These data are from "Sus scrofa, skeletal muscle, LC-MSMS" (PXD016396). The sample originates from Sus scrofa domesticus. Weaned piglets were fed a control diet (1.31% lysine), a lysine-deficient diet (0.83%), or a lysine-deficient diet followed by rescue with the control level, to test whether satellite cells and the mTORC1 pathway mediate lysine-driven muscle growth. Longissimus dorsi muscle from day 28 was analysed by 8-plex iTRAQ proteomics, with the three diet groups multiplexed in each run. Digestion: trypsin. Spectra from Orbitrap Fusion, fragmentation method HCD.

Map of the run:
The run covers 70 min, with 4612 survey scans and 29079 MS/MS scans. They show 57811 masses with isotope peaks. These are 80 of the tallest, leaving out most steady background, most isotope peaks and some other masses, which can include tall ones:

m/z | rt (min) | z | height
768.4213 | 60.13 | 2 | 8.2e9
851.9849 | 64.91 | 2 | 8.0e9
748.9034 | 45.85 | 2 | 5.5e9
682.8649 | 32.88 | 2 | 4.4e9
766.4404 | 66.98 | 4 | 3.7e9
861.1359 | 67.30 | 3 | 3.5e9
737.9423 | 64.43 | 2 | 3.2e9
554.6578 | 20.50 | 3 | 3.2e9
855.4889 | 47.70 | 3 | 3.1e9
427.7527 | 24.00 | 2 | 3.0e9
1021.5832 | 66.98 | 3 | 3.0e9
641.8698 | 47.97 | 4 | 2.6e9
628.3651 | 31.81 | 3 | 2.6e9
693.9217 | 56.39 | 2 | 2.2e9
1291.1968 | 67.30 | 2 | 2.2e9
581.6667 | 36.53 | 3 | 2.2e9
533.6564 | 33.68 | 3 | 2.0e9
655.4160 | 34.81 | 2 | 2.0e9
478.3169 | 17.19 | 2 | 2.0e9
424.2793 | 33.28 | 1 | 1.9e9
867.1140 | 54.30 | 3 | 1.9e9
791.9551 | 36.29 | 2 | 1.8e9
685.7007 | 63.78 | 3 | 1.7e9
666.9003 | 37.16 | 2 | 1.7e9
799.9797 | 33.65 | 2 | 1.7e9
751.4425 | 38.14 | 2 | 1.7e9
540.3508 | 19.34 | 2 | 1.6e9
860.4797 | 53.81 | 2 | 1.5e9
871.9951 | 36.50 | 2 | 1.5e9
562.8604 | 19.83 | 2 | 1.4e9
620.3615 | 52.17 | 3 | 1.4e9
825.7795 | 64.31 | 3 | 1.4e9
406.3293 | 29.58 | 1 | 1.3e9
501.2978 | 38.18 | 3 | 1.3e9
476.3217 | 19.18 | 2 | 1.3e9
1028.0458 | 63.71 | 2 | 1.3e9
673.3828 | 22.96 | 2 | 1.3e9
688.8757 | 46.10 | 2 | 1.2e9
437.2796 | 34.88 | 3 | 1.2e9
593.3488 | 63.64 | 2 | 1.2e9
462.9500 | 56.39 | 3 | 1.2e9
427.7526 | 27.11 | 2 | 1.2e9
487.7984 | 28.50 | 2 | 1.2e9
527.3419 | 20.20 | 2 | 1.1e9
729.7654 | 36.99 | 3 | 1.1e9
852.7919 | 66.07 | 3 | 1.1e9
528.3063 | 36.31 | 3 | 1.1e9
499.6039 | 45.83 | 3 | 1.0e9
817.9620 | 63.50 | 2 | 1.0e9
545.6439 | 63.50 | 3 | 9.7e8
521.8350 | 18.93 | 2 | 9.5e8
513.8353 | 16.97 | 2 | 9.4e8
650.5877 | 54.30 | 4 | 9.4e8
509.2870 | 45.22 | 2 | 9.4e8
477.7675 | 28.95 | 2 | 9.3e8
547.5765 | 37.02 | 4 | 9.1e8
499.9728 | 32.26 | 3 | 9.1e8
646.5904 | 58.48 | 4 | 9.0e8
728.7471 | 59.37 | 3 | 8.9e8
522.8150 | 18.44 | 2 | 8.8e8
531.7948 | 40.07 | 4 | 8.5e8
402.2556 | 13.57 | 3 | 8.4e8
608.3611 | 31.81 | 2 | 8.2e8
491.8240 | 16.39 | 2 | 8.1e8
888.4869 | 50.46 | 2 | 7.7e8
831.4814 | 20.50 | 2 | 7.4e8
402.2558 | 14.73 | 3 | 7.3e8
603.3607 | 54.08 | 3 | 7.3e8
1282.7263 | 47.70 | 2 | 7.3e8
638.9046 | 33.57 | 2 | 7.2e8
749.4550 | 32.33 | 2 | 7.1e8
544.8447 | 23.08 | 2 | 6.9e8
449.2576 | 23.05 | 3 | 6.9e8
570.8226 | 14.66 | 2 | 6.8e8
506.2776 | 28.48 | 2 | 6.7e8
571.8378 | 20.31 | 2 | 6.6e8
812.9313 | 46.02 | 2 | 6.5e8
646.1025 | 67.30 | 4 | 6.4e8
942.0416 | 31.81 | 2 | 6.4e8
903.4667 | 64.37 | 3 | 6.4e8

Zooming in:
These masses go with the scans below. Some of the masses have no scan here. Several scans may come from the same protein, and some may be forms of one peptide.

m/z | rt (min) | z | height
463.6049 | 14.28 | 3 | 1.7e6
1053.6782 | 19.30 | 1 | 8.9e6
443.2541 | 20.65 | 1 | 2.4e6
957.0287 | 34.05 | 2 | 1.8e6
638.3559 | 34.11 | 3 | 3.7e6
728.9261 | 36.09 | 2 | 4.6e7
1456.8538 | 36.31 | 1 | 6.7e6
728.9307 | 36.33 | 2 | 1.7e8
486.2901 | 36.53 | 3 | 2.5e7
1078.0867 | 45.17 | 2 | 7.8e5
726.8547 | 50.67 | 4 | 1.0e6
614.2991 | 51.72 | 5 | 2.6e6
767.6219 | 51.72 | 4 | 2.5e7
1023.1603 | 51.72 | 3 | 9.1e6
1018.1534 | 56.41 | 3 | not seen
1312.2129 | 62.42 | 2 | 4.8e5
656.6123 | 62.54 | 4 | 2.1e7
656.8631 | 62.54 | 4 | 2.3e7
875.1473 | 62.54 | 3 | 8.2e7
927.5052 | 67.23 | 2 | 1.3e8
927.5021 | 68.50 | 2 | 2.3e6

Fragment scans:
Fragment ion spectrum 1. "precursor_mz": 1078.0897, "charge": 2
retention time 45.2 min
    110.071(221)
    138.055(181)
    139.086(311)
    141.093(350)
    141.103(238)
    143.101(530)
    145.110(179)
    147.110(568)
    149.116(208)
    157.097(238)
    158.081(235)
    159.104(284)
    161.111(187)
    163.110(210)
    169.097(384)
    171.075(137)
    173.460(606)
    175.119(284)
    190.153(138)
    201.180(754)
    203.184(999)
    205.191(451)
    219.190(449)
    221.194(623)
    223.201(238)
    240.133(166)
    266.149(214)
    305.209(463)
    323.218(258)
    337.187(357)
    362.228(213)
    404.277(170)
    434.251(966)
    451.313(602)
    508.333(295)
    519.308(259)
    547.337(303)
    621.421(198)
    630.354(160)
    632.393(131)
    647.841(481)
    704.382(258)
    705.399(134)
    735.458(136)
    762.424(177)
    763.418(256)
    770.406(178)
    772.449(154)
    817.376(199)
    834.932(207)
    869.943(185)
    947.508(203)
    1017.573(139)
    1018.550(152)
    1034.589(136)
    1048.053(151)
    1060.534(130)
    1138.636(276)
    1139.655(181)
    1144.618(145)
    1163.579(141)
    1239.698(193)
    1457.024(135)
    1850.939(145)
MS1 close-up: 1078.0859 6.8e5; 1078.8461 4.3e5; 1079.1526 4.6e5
Likeliest peptide: (itraq8)-ELTGGGQESSGLNLGK(itraq8)
Est. probability: 99%
Source protein: Myozenin-1 (MYOZ1, Q4PS85)
Interpreted peaks: 305.209 = whole tag, 434.251 = b1, 451.313 = y1, 508.333 = y2, 547.337 = b2, 621.421 = y3, 705.399 = b4, 735.458 = y4, 762.424 = b5, 947.508 = b7, 1163.579 = b9

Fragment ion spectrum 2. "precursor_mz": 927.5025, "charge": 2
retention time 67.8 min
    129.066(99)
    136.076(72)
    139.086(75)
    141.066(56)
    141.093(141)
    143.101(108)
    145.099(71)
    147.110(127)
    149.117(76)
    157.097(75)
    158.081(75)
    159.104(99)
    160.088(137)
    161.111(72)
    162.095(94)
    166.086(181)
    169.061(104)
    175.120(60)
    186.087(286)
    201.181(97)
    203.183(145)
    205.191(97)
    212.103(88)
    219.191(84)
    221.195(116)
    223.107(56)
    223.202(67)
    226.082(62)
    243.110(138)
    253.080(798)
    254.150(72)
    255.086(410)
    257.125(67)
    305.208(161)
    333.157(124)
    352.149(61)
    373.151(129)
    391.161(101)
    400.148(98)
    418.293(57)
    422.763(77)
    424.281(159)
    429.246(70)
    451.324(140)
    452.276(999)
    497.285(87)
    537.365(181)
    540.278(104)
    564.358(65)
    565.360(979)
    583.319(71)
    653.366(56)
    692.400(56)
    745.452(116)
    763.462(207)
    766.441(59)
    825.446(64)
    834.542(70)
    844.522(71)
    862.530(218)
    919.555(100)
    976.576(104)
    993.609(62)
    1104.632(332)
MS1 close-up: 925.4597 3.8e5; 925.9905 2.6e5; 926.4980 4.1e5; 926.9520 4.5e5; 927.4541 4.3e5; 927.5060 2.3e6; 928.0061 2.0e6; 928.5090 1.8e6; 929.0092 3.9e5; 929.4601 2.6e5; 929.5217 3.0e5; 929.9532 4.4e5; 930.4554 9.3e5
Likeliest peptide: (itraq8)-FLPTVGGQLGTAGQGF
Est. probability: 99%
Source protein: Myozenin-1 (MYOZ1, Q4PS85)
Interpreted peaks: 129.066 = internal AG, 157.097 = internal VG, 166.086 = y1, 186.087 = internal GQ, 223.107 = y2, 243.110 = internal GGQ, 257.125 = internal AGQ, 333.157 = y3-H2O, 391.161 = y4-NH3, 424.281 = a1, 452.276 = b1, 537.365 = a2, 540.278 = internal PTVGGQ, 565.360 = b2, 745.452 = b4-H2O, 763.462 = b4, 834.542 = a5, 844.522 = b5-H2O, 862.530 = b5, 919.555 = b6, 976.576 = b7, 1104.632 = b8

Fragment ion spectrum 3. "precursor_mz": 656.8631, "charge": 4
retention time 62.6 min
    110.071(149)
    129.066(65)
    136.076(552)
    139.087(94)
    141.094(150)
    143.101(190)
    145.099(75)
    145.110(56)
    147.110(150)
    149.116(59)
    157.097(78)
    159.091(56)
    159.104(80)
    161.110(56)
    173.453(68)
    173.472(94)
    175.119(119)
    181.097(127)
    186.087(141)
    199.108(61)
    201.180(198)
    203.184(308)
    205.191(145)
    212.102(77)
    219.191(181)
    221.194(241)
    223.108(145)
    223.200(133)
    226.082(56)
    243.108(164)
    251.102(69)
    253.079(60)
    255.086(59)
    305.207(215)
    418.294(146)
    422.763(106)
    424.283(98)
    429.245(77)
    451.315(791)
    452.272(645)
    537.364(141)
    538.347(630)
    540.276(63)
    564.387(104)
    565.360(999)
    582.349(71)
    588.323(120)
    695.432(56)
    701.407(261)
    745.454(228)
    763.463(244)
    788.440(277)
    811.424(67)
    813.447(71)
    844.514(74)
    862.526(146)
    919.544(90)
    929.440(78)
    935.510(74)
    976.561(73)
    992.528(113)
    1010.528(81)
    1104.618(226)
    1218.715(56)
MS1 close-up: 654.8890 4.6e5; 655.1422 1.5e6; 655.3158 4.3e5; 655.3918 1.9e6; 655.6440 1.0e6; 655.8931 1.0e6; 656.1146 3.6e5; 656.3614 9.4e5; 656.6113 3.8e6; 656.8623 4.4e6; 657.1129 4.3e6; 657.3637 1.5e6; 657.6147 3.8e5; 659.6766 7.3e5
Likeliest peptide: (itraq8)-FLPTVGGQLGTAGQGFSYSK(itraq8) picked at isotope +1
Est. probability: 98%
Source protein: Myozenin-1 (MYOZ1, Q4PS85)
Interpreted peaks: 129.066 = internal AG, 136.076 = immonium Y, 157.097 = internal VG, 186.087 = internal GQ, 223.108 = internal SY-CO, 243.108 = internal GGQ, 251.102 = internal SY, 424.283 = a1, 451.315 = y1, 452.272 = b1, 537.364 = a2, 538.347 = y2, 540.276 = internal PTVGGQ, 565.360 = b2, 701.407 = y3, 745.454 = b4-H2O, 763.463 = b4, 788.440 = y4, 844.514 = b5-H2O, 862.526 = b5, 919.544 = b6, 935.510 = y5, 976.561 = b7, 992.528 = y6, 1104.618 = b8

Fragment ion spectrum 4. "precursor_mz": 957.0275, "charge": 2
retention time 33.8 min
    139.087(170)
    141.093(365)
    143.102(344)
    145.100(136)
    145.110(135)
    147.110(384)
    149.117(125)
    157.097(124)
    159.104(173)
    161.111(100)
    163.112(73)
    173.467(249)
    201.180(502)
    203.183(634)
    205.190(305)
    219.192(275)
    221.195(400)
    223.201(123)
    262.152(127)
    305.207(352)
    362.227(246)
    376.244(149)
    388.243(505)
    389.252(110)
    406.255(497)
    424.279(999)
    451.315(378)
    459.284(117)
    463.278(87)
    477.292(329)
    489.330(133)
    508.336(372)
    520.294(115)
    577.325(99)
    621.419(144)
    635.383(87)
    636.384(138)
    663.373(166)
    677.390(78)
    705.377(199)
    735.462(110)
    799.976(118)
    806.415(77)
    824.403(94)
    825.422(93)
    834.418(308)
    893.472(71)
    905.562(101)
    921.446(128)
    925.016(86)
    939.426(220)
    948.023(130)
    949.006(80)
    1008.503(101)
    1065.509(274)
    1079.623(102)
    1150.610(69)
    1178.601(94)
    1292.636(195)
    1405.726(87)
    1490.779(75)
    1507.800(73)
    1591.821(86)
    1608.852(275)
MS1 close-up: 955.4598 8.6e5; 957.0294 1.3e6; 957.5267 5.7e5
Relative to scan 1, the neutral mass is about 242.12 Da lighter. Shared peaks include scan 1's y1, y2, y3 and y4. Shifted by that mass: scan 1's b4 to 463.278 (b2 here), b5 to 520.294 (b3 here), b7 to 705.377 (b5 here), b9 to 921.446 (b7 here).
Likeliest peptide: (itraq8)-TGGGQESSGLNLGK(itraq8)
Est. probability: 99%
Source protein: Myozenin-1 (MYOZ1, Q4PS85)
Interpreted peaks: 406.255 = b1, 451.315 = y1, 463.278 = b2, 508.336 = y2, 520.294 = b3, 577.325 = b4, 621.419 = y3, 705.377 = b5, 735.462 = y4, 834.418 = b6, 905.562 = y6, 921.446 = b7, 948.023 = prec-H2O++, 1008.503 = b8, 1065.509 = b9, 1079.623 = y8, 1178.601 = b10, 1292.636 = b11, 1405.726 = b12, 1490.779 = y13-NH3, 1507.800 = y13

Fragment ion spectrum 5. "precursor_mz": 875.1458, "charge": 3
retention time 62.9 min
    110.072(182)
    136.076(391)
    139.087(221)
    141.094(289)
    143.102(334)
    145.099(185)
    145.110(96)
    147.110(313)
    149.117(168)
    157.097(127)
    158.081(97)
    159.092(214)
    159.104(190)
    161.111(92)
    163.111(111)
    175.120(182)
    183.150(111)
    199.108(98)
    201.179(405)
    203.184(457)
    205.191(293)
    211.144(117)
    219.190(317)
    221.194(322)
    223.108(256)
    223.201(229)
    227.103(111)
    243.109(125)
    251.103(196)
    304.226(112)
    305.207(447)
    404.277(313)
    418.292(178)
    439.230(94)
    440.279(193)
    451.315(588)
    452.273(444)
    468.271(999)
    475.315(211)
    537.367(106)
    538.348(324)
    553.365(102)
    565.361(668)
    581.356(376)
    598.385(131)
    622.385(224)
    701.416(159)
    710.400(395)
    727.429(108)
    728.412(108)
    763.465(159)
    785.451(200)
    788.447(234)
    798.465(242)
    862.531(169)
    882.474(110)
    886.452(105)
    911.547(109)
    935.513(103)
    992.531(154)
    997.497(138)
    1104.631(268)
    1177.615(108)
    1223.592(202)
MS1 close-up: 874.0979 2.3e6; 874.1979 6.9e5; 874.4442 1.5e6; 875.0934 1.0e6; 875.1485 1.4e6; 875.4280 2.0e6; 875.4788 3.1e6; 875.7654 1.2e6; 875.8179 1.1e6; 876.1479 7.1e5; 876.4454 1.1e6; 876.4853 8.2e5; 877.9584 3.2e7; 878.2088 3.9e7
Relative to scan 2, the neutral mass is about 769.43 Da heavier. Shared peaks include scan 2's b1, b2, b4, b5 and b8. Shifted by that mass: that scan's y1 to 935.513 (y5 here), y2 to 992.531 (y6 here).
Likeliest peptide: (itraq8)-FLPTVGGQLGTAGQGFSYSK(itraq8)
Est. probability: 99%
Source protein: Myozenin-1 (MYOZ1, Q4PS85)
Interpreted peaks: 136.076 = immonium Y, 243.109 = internal GGQ, 451.315 = y1, 452.273 = b1, 537.367 = a2, 538.348 = y2, 565.361 = b2, 701.416 = y3, 763.465 = b4, 788.447 = y4, 862.531 = b5, 935.513 = y5, 992.531 = y6, 1104.631 = b8, 1177.615 = y8

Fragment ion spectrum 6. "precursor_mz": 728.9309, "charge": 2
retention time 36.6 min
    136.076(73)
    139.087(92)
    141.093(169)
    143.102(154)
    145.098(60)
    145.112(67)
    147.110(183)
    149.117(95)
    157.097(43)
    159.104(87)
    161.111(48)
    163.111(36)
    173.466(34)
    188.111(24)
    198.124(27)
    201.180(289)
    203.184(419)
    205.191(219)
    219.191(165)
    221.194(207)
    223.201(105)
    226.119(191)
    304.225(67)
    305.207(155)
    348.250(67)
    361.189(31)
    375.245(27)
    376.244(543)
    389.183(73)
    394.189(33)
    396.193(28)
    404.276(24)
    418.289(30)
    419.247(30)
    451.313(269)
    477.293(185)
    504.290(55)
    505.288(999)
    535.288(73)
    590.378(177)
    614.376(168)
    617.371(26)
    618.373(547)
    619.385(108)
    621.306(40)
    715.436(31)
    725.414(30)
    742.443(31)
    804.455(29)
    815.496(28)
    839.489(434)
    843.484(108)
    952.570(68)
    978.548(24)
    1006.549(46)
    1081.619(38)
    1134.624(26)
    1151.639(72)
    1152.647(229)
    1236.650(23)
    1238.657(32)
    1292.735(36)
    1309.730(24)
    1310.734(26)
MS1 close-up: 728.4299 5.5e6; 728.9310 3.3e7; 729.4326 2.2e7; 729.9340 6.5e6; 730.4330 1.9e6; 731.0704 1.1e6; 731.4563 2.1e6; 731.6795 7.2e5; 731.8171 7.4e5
Likeliest peptide: (itraq8)-AELPQYK(itraq8)
Est. probability: 99%
Source protein: Myozenin-1 (MYOZ1, Q4PS85)
Interpreted peaks: 136.076 = immonium Y, 198.124 = internal PQ-CO, 226.119 = internal PQ, 348.250 = a1, 376.244 = b1, 389.183 = internal PQY, 451.313 = y1, 477.293 = a2, 505.288 = b2, 590.378 = a3, 614.376 = y2, 618.373 = b3, 715.436 = b4, 725.414 = y3-NH3, 742.443 = y3, 839.489 = y4, 843.484 = b5, 952.570 = y5, 978.548 = a6, 1006.549 = b6, 1081.619 = y6

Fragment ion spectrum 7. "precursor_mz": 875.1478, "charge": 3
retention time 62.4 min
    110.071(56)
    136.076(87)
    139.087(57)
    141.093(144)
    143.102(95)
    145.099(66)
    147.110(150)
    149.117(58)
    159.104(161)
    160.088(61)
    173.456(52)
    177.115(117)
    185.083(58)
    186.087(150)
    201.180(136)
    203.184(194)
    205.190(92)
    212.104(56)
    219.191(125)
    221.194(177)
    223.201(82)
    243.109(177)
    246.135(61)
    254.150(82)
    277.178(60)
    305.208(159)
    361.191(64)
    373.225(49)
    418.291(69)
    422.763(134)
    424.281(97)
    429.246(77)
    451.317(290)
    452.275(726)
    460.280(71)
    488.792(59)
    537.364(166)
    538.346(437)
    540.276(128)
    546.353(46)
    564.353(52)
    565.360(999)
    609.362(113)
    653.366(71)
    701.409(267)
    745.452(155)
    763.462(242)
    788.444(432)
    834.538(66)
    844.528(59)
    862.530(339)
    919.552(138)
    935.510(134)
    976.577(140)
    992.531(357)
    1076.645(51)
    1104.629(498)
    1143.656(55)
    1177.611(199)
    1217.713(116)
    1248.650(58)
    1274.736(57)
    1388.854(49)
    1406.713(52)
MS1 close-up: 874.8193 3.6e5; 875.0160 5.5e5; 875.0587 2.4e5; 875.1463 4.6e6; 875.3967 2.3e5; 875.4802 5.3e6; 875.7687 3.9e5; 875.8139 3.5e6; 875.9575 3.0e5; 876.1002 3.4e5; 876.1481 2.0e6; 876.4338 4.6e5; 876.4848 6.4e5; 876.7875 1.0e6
The same precursor as scan 5. The peaks in common include that scan's b8, y1, y2, y3, y4, y5, y6 and y8.
Likeliest peptide: (itraq8)-FLPTVGGQLGTAGQGFSYSK(itraq8)
Est. probability: 99%
Source protein: Myozenin-1 (MYOZ1, Q4PS85)
Interpreted peaks: 136.076 = immonium Y, 186.087 = internal GQ, 243.109 = internal GGQ, 424.281 = a1, 451.317 = y1, 452.275 = b1, 537.364 = a2, 538.346 = y2, 540.276 = internal PTVGGQ, 565.360 = b2, 701.409 = y3, 745.452 = b4-H2O, 763.462 = b4, 788.444 = y4, 834.538 = a5, 862.530 = b5, 919.552 = b6, 935.510 = y5, 976.577 = b7, 992.531 = y6, 1104.629 = b8, 1177.611 = y8, 1217.713 = b9, 1248.650 = y9, 1274.736 = b10, 1406.713 = y11

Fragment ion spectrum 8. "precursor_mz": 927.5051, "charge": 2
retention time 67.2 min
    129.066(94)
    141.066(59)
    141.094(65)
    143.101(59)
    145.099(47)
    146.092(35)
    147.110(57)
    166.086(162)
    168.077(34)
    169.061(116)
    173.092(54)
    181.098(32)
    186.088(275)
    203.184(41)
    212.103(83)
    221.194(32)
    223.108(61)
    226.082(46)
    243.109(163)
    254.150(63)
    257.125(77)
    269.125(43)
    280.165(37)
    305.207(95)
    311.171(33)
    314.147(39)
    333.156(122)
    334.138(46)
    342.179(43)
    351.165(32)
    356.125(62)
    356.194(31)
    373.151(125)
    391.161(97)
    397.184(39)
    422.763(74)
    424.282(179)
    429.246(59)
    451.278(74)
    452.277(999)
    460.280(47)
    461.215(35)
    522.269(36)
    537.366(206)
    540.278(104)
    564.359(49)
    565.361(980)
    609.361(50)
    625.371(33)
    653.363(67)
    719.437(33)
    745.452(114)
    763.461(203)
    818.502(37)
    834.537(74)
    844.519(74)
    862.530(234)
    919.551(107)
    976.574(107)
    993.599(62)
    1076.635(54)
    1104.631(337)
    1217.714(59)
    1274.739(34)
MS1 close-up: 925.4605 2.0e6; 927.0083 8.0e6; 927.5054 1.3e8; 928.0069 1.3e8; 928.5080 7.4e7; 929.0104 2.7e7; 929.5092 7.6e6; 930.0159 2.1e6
The same precursor as scan 2. Recurring here: scan 2's b2, b4, b5, b6, b7, b8, y1 and y2.
Likeliest peptide: (itraq8)-FLPTVGGQLGTAGQGF
Est. probability: 99%
Source protein: Myozenin-1 (MYOZ1, Q4PS85)
Interpreted peaks: 129.066 = internal AG, 166.086 = y1, 173.092 = internal TA, 186.088 = internal GQ, 223.108 = y2, 243.109 = internal GGQ, 257.125 = internal AGQ, 314.147 = internal AGQG, 333.156 = y3-H2O, 334.138 = y3-NH3, 342.179 = internal VGGQ, 351.165 = y3, 356.194 = internal GGQL, 391.161 = y4-NH3, 424.282 = a1, 452.277 = b1, 537.366 = a2, 540.278 = internal PTVGGQ, 565.361 = b2, 745.452 = b4-H2O, 763.461 = b4, 834.537 = a5, 844.519 = b5-H2O, 862.530 = b5, 919.551 = b6, 976.574 = b7, 1076.635 = a8, 1104.631 = b8, 1217.714 = b9, 1274.739 = b10

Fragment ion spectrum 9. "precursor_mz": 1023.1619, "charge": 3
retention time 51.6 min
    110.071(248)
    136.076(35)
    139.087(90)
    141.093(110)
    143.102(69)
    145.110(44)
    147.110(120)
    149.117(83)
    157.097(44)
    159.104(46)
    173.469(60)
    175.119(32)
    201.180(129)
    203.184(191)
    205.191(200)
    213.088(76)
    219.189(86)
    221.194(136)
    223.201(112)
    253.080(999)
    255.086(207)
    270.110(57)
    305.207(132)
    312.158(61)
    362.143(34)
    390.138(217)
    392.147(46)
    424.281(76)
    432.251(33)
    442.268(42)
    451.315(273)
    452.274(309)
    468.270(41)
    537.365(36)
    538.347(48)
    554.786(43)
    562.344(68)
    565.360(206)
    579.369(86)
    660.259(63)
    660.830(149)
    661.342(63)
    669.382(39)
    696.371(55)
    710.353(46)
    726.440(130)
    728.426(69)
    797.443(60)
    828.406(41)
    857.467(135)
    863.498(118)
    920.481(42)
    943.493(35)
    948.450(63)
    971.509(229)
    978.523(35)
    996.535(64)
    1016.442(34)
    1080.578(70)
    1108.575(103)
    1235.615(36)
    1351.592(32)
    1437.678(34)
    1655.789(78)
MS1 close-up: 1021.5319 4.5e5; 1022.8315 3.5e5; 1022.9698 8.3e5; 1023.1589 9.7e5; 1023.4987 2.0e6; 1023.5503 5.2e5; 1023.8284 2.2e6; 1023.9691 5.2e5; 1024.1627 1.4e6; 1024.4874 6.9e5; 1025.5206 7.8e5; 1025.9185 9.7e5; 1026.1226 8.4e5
Likeliest peptide: (itraq8)-FIYENHPDVFSDSSM(ox)DHFQK(itraq8)
Est. probability: 99%
Source protein: Myozenin-1 (MYOZ1, Q4PS85)
Interpreted peaks: 110.071 = immonium H, 136.076 = immonium Y, 424.281 = a1, 432.251 = y4++, 451.315 = y1, 452.274 = b1, 537.365 = a2, 554.786 = b6++, 562.344 = y2-NH3, 565.360 = b2, 579.369 = y2, 660.830 = b8++, 710.353 = b9++, 726.440 = y3, 728.426 = b3, 857.467 = b4, 863.498 = y4, 971.509 = b5, 978.523 = y5, 1108.575 = b6, 1437.678 = y10-CH4SO

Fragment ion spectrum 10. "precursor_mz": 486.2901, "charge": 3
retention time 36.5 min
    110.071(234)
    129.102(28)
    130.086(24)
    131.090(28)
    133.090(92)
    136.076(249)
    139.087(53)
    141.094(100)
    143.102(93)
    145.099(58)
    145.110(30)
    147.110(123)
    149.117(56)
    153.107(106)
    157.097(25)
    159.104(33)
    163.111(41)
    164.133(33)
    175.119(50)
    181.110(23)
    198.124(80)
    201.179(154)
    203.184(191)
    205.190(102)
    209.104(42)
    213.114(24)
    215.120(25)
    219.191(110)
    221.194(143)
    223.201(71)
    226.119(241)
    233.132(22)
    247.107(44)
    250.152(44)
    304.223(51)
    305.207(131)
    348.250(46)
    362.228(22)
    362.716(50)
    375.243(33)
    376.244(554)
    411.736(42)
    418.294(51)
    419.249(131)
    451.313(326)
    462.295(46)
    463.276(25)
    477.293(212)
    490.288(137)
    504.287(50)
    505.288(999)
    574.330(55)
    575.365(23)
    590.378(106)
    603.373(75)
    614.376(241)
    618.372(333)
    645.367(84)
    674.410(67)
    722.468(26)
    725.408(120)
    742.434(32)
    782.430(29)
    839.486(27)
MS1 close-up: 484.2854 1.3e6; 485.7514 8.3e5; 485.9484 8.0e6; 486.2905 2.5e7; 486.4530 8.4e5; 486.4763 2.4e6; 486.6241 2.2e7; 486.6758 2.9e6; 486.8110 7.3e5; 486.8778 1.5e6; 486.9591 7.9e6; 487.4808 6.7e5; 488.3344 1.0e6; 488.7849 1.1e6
Same neutral mass as scan 6, at another charge and at about the same time. Recurring here: that scan's b1, b2, b3, y1, y2, y3 and y4.
Likeliest peptide: (itraq8)-AELPQYK(itraq8)
Est. probability: 99%
Source protein: Myozenin-1 (MYOZ1, Q4PS85)
Interpreted peaks: 136.076 = immonium Y, 198.124 = internal PQ-CO, 226.119 = internal PQ, 348.250 = a1, 376.244 = b1, 411.736 = y4-NH3++, 451.313 = y1, 477.293 = a2, 505.288 = b2, 590.378 = a3, 614.376 = y2, 618.372 = b3, 725.408 = y3-NH3, 742.434 = y3, 839.486 = y4

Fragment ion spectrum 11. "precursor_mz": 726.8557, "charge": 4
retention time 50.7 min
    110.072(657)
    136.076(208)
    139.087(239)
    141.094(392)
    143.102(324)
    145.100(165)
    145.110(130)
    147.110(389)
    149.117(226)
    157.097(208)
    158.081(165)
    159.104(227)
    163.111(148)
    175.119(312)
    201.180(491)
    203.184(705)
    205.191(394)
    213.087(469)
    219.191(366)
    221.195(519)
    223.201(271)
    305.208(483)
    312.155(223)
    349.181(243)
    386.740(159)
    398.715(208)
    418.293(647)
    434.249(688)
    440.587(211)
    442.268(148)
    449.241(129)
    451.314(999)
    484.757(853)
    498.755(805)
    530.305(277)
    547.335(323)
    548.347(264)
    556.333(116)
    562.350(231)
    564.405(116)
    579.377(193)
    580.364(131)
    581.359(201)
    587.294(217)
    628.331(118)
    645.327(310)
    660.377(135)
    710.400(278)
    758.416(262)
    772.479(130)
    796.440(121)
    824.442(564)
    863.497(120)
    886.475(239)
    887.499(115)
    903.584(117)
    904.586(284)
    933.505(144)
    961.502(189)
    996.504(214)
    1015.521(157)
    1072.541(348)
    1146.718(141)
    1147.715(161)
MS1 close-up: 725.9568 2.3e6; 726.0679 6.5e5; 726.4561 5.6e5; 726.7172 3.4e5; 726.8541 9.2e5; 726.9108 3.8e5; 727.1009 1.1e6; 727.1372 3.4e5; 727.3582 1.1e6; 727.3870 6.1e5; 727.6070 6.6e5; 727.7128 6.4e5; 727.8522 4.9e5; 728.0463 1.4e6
Against scan 9, this peptide measures about 163.07 Da lighter. Recurring here: that scan's y1, y2 and y4.
Likeliest peptide: (itraq8)-IYENHPDVFSDSSMDHFQK(itraq8)
Est. probability: 99%
Source protein: Myozenin-1 (MYOZ1, Q4PS85)
Interpreted peaks: 110.072 = immonium H, 136.076 = immonium Y, 312.155 = internal PDV, 418.293 = b1, 451.314 = y1, 562.350 = y2-NH3, 579.377 = y2, 581.359 = b2, 587.294 = b7++, 710.400 = b3, 824.442 = b4, 863.497 = y4, 933.505 = a5, 961.502 = b5

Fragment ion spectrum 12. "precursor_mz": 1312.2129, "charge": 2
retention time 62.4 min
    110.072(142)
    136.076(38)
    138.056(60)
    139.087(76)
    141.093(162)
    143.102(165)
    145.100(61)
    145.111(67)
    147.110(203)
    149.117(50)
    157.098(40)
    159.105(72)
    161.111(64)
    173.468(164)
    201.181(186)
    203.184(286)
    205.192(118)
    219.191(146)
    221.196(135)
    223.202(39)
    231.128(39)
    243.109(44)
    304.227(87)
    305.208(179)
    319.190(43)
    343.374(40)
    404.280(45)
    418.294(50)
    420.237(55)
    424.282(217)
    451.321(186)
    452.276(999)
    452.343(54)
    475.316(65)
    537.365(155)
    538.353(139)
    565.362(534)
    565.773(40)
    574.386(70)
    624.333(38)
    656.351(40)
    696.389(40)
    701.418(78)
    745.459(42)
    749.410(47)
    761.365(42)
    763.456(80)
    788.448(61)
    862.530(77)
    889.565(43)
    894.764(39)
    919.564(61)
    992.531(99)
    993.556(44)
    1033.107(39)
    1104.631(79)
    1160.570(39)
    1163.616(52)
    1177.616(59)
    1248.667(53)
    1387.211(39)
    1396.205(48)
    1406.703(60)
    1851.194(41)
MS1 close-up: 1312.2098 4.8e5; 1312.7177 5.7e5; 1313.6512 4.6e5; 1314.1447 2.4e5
The same neutral mass as scan 5, in a different charge state. Recurring here: that scan's b5, b8, y1, y2, y3, y4, y6 and y8.
Likeliest peptide: (itraq8)-FLPTVGGQLGTAGQGFSYSK(itraq8)
Est. probability: 99%
Source protein: Myozenin-1 (MYOZ1, Q4PS85)
Interpreted peaks: 136.076 = immonium Y, 157.098 = internal VG, 243.109 = internal GGQ, 424.282 = a1, 451.321 = y1, 452.276 = b1, 537.365 = a2, 538.353 = y2, 565.362 = b2, 701.418 = y3, 745.459 = b4-H2O, 763.456 = b4, 788.448 = y4, 862.530 = b5, 919.564 = b6, 992.531 = y6, 1104.631 = b8, 1160.570 = y8-NH3, 1177.616 = y8, 1248.667 = y9, 1406.703 = y11

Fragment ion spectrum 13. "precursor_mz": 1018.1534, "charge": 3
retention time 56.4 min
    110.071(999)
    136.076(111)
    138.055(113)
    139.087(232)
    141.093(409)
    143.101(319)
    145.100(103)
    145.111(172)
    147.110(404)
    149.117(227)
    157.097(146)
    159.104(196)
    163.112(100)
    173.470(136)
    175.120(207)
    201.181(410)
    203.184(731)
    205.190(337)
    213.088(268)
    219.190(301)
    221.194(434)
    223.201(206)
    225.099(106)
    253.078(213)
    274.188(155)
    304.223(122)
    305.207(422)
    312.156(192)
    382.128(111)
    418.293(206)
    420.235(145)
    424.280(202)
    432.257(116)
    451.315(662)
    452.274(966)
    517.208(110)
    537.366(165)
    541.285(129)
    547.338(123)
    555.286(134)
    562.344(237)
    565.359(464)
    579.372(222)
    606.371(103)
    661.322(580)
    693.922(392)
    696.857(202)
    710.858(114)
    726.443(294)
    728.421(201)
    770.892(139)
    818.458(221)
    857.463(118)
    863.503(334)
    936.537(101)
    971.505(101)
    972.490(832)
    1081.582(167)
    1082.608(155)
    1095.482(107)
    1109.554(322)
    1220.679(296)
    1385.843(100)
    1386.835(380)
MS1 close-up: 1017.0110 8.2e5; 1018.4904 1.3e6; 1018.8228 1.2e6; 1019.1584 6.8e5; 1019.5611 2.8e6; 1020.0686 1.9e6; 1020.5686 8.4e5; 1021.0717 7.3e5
Relative to scan 9, this peptide measures about 15.03 Da lighter. Recurring here: scan 9's b2, b3, b4, y1, y2, y3, y4 and y4++.
Likeliest peptide: (itraq8)-FIYEN(deam)HPDVFSDSSMDHFQK(itraq8)
Est. probability: 98%
Source protein: Myozenin-1 (MYOZ1, Q4PS85)
Interpreted peaks: 110.071 = immonium H, 136.076 = immonium Y, 213.088 = internal PD, 312.156 = internal PDV, 424.280 = a1, 432.257 = y4++, 451.315 = y1, 452.274 = b1, 537.366 = a2, 555.286 = b6++, 562.344 = y2-NH3, 565.359 = b2, 579.372 = y2, 661.322 = b8++, 710.858 = b9++, 726.443 = y3, 728.421 = b3, 857.463 = b4, 863.503 = y4, 972.490 = b5, 1095.482 = b16++, 1109.554 = b6

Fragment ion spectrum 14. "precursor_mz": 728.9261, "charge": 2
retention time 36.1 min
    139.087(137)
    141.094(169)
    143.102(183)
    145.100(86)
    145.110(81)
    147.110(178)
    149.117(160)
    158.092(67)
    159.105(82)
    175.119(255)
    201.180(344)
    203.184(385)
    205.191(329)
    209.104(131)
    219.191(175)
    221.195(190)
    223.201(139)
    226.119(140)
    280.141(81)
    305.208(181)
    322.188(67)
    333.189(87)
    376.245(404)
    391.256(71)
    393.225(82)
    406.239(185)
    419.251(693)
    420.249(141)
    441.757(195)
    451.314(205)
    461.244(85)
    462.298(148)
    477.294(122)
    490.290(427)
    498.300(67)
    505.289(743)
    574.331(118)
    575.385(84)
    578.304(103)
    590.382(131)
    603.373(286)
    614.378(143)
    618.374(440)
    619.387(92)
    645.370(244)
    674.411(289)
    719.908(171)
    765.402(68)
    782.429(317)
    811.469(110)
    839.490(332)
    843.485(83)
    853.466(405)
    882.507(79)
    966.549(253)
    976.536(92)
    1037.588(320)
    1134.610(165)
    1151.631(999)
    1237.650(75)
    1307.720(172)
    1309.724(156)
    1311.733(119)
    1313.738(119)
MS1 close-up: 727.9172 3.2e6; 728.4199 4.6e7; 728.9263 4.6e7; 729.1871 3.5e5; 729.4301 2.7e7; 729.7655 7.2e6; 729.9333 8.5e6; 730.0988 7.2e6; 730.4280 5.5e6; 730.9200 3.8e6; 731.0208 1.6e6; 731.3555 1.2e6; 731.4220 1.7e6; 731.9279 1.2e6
Likeliest peptide: (itraq8)-NALAHALQSAR picked at isotope +1
Est. probability: 90%
Alternatives: (itraq8)-AELPQYK(itraq8) [5%]
The fragments do not clearly separate these candidates.
Source protein: Myosin-7 (MYH7, P79293)
Interpreted peaks for the first candidate: 158.092 = y1-NH3, 175.119 = y1, 280.141 = internal AHA, 322.188 = internal LAH, 333.189 = y3, 391.256 = a1, 393.225 = internal ALAH, 406.239 = b5++, 419.251 = b1, 441.757 = b6++, 461.244 = y4, 462.298 = a2, 490.290 = b2, 498.300 = b7++, 574.331 = y5, 575.385 = a3, 603.373 = b3, 645.370 = y6, 674.411 = b4, 719.908 = prec-NH3++, 765.402 = y7-NH3, 782.429 = y7, 811.469 = b5, 853.466 = y8, 882.507 = b6, 966.549 = y9, 1037.588 = y10

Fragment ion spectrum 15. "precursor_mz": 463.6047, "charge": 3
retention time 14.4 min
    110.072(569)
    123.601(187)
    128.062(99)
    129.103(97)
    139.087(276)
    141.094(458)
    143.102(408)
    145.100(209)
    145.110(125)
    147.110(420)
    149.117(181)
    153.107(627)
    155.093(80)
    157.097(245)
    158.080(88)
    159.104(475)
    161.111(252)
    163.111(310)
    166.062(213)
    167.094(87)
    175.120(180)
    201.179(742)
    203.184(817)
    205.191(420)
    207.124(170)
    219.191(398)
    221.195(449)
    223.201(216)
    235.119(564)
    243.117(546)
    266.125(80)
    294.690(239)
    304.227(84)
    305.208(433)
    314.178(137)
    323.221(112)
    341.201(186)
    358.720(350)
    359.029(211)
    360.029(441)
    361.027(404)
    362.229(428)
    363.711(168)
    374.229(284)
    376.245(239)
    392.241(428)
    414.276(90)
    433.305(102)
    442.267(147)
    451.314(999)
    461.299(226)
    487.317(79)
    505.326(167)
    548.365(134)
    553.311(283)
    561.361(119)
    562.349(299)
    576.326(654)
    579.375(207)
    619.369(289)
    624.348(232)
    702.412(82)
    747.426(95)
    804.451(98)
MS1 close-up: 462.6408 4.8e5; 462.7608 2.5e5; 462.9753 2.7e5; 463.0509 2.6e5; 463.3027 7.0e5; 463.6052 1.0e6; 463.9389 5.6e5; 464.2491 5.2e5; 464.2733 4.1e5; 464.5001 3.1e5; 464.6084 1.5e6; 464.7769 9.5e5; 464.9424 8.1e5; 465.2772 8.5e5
Likeliest peptide: (itraq8)-GVDPHQK(itraq8)
Est. probability: 99%
Source protein: Myozenin-1 (MYOZ1, Q4PS85)
Interpreted peaks: 110.072 = immonium H, 305.208 = whole tag, 358.720 = y3++, 362.229 = b1, 433.305 = a2, 451.314 = y1, 461.299 = b2, 561.361 = y2-H2O, 562.349 = y2-NH3, 576.326 = b3, 579.375 = y2

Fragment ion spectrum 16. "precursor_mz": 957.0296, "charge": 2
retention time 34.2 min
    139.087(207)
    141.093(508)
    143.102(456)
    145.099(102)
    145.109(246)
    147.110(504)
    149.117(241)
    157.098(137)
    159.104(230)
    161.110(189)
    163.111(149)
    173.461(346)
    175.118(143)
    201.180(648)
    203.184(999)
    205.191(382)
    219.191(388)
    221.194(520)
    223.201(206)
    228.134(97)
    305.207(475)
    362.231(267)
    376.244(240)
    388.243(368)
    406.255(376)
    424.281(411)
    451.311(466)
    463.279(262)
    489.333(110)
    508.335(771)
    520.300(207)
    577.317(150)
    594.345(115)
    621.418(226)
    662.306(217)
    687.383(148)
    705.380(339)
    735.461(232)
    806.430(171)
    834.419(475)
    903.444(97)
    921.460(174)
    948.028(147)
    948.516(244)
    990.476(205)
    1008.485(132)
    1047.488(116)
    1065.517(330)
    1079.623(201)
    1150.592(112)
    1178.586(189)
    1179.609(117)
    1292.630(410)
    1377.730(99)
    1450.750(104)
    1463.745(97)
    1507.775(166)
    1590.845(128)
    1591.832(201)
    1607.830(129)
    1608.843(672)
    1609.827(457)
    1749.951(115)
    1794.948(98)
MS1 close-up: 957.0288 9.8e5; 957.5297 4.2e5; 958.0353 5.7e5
The same precursor as scan 4 and at about the same time. The peaks in common include scan 4's b10, b11, y1, y2, y3, y4, y8 and y13.
Likeliest peptide: (itraq8)-TGGGQESSGLNLGK(itraq8)
Est. probability: 99%
Source protein: Myozenin-1 (MYOZ1, Q4PS85)
Interpreted peaks: 406.255 = b1, 451.311 = y1, 463.279 = b2, 508.335 = y2, 520.300 = b3, 577.317 = b4, 621.418 = y3, 705.380 = b5, 735.461 = y4, 806.430 = a6, 834.419 = b6, 903.444 = b7-H2O, 921.460 = b7, 948.028 = prec-H2O++, 948.516 = prec-NH3++, 990.476 = b8-H2O, 1008.485 = b8, 1047.488 = b9-H2O, 1065.517 = b9, 1079.623 = y8, 1150.592 = a10, 1178.586 = b10, 1292.630 = b11, 1450.750 = y12, 1507.775 = y13

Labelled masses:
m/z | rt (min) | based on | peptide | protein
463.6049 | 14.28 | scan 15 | (itraq8)-GVDPHQK(itraq8) | MYOZ1
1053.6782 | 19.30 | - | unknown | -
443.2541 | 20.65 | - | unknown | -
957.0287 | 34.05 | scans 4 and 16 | (itraq8)-TGGGQESSGLNLGK(itraq8) | MYOZ1
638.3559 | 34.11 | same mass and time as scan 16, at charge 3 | (itraq8)-TGGGQESSGLNLGK(itraq8) | MYOZ1
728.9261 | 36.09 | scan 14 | (itraq8)-NALAHALQSAR picked at isotope +1 | MYH7
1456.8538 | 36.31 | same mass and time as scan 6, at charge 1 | (itraq8)-AELPQYK(itraq8) | MYOZ1
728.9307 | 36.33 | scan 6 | (itraq8)-AELPQYK(itraq8) | MYOZ1
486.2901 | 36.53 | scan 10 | (itraq8)-AELPQYK(itraq8) | MYOZ1
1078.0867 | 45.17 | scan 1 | (itraq8)-ELTGGGQESSGLNLGK(itraq8) | MYOZ1
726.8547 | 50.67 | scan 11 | (itraq8)-IYENHPDVFSDSSMDHFQK(itraq8) | MYOZ1
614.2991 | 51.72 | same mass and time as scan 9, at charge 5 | (itraq8)-FIYENHPDVFSDSSM(ox)DHFQK(itraq8) | MYOZ1
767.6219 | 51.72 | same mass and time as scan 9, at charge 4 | (itraq8)-FIYENHPDVFSDSSM(ox)DHFQK(itraq8) | MYOZ1
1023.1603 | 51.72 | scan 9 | (itraq8)-FIYENHPDVFSDSSM(ox)DHFQK(itraq8) | MYOZ1
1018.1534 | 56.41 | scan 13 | (itraq8)-FIYEN(deam)HPDVFSDSSMDHFQK(itraq8) | MYOZ1
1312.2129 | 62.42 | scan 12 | (itraq8)-FLPTVGGQLGTAGQGFSYSK(itraq8) | MYOZ1
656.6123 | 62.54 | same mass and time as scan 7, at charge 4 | (itraq8)-FLPTVGGQLGTAGQGFSYSK(itraq8) | MYOZ1
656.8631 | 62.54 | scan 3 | (itraq8)-FLPTVGGQLGTAGQGFSYSK(itraq8) picked at isotope +1 | MYOZ1
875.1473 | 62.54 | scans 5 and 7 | (itraq8)-FLPTVGGQLGTAGQGFSYSK(itraq8) | MYOZ1
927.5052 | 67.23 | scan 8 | (itraq8)-FLPTVGGQLGTAGQGF | MYOZ1
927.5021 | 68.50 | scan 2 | (itraq8)-FLPTVGGQLGTAGQGF | MYOZ1

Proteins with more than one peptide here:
- Scans 1, 2, 3, 4, 5, 6, 7, 8, 9, 10, 11, 12, 13, 15 and 16: 8 peptides of Myozenin-1 (MYOZ1, Q4PS85). These scans cover residues 21-36, 70-109, 192-198 and 212-218 of its 298 residues.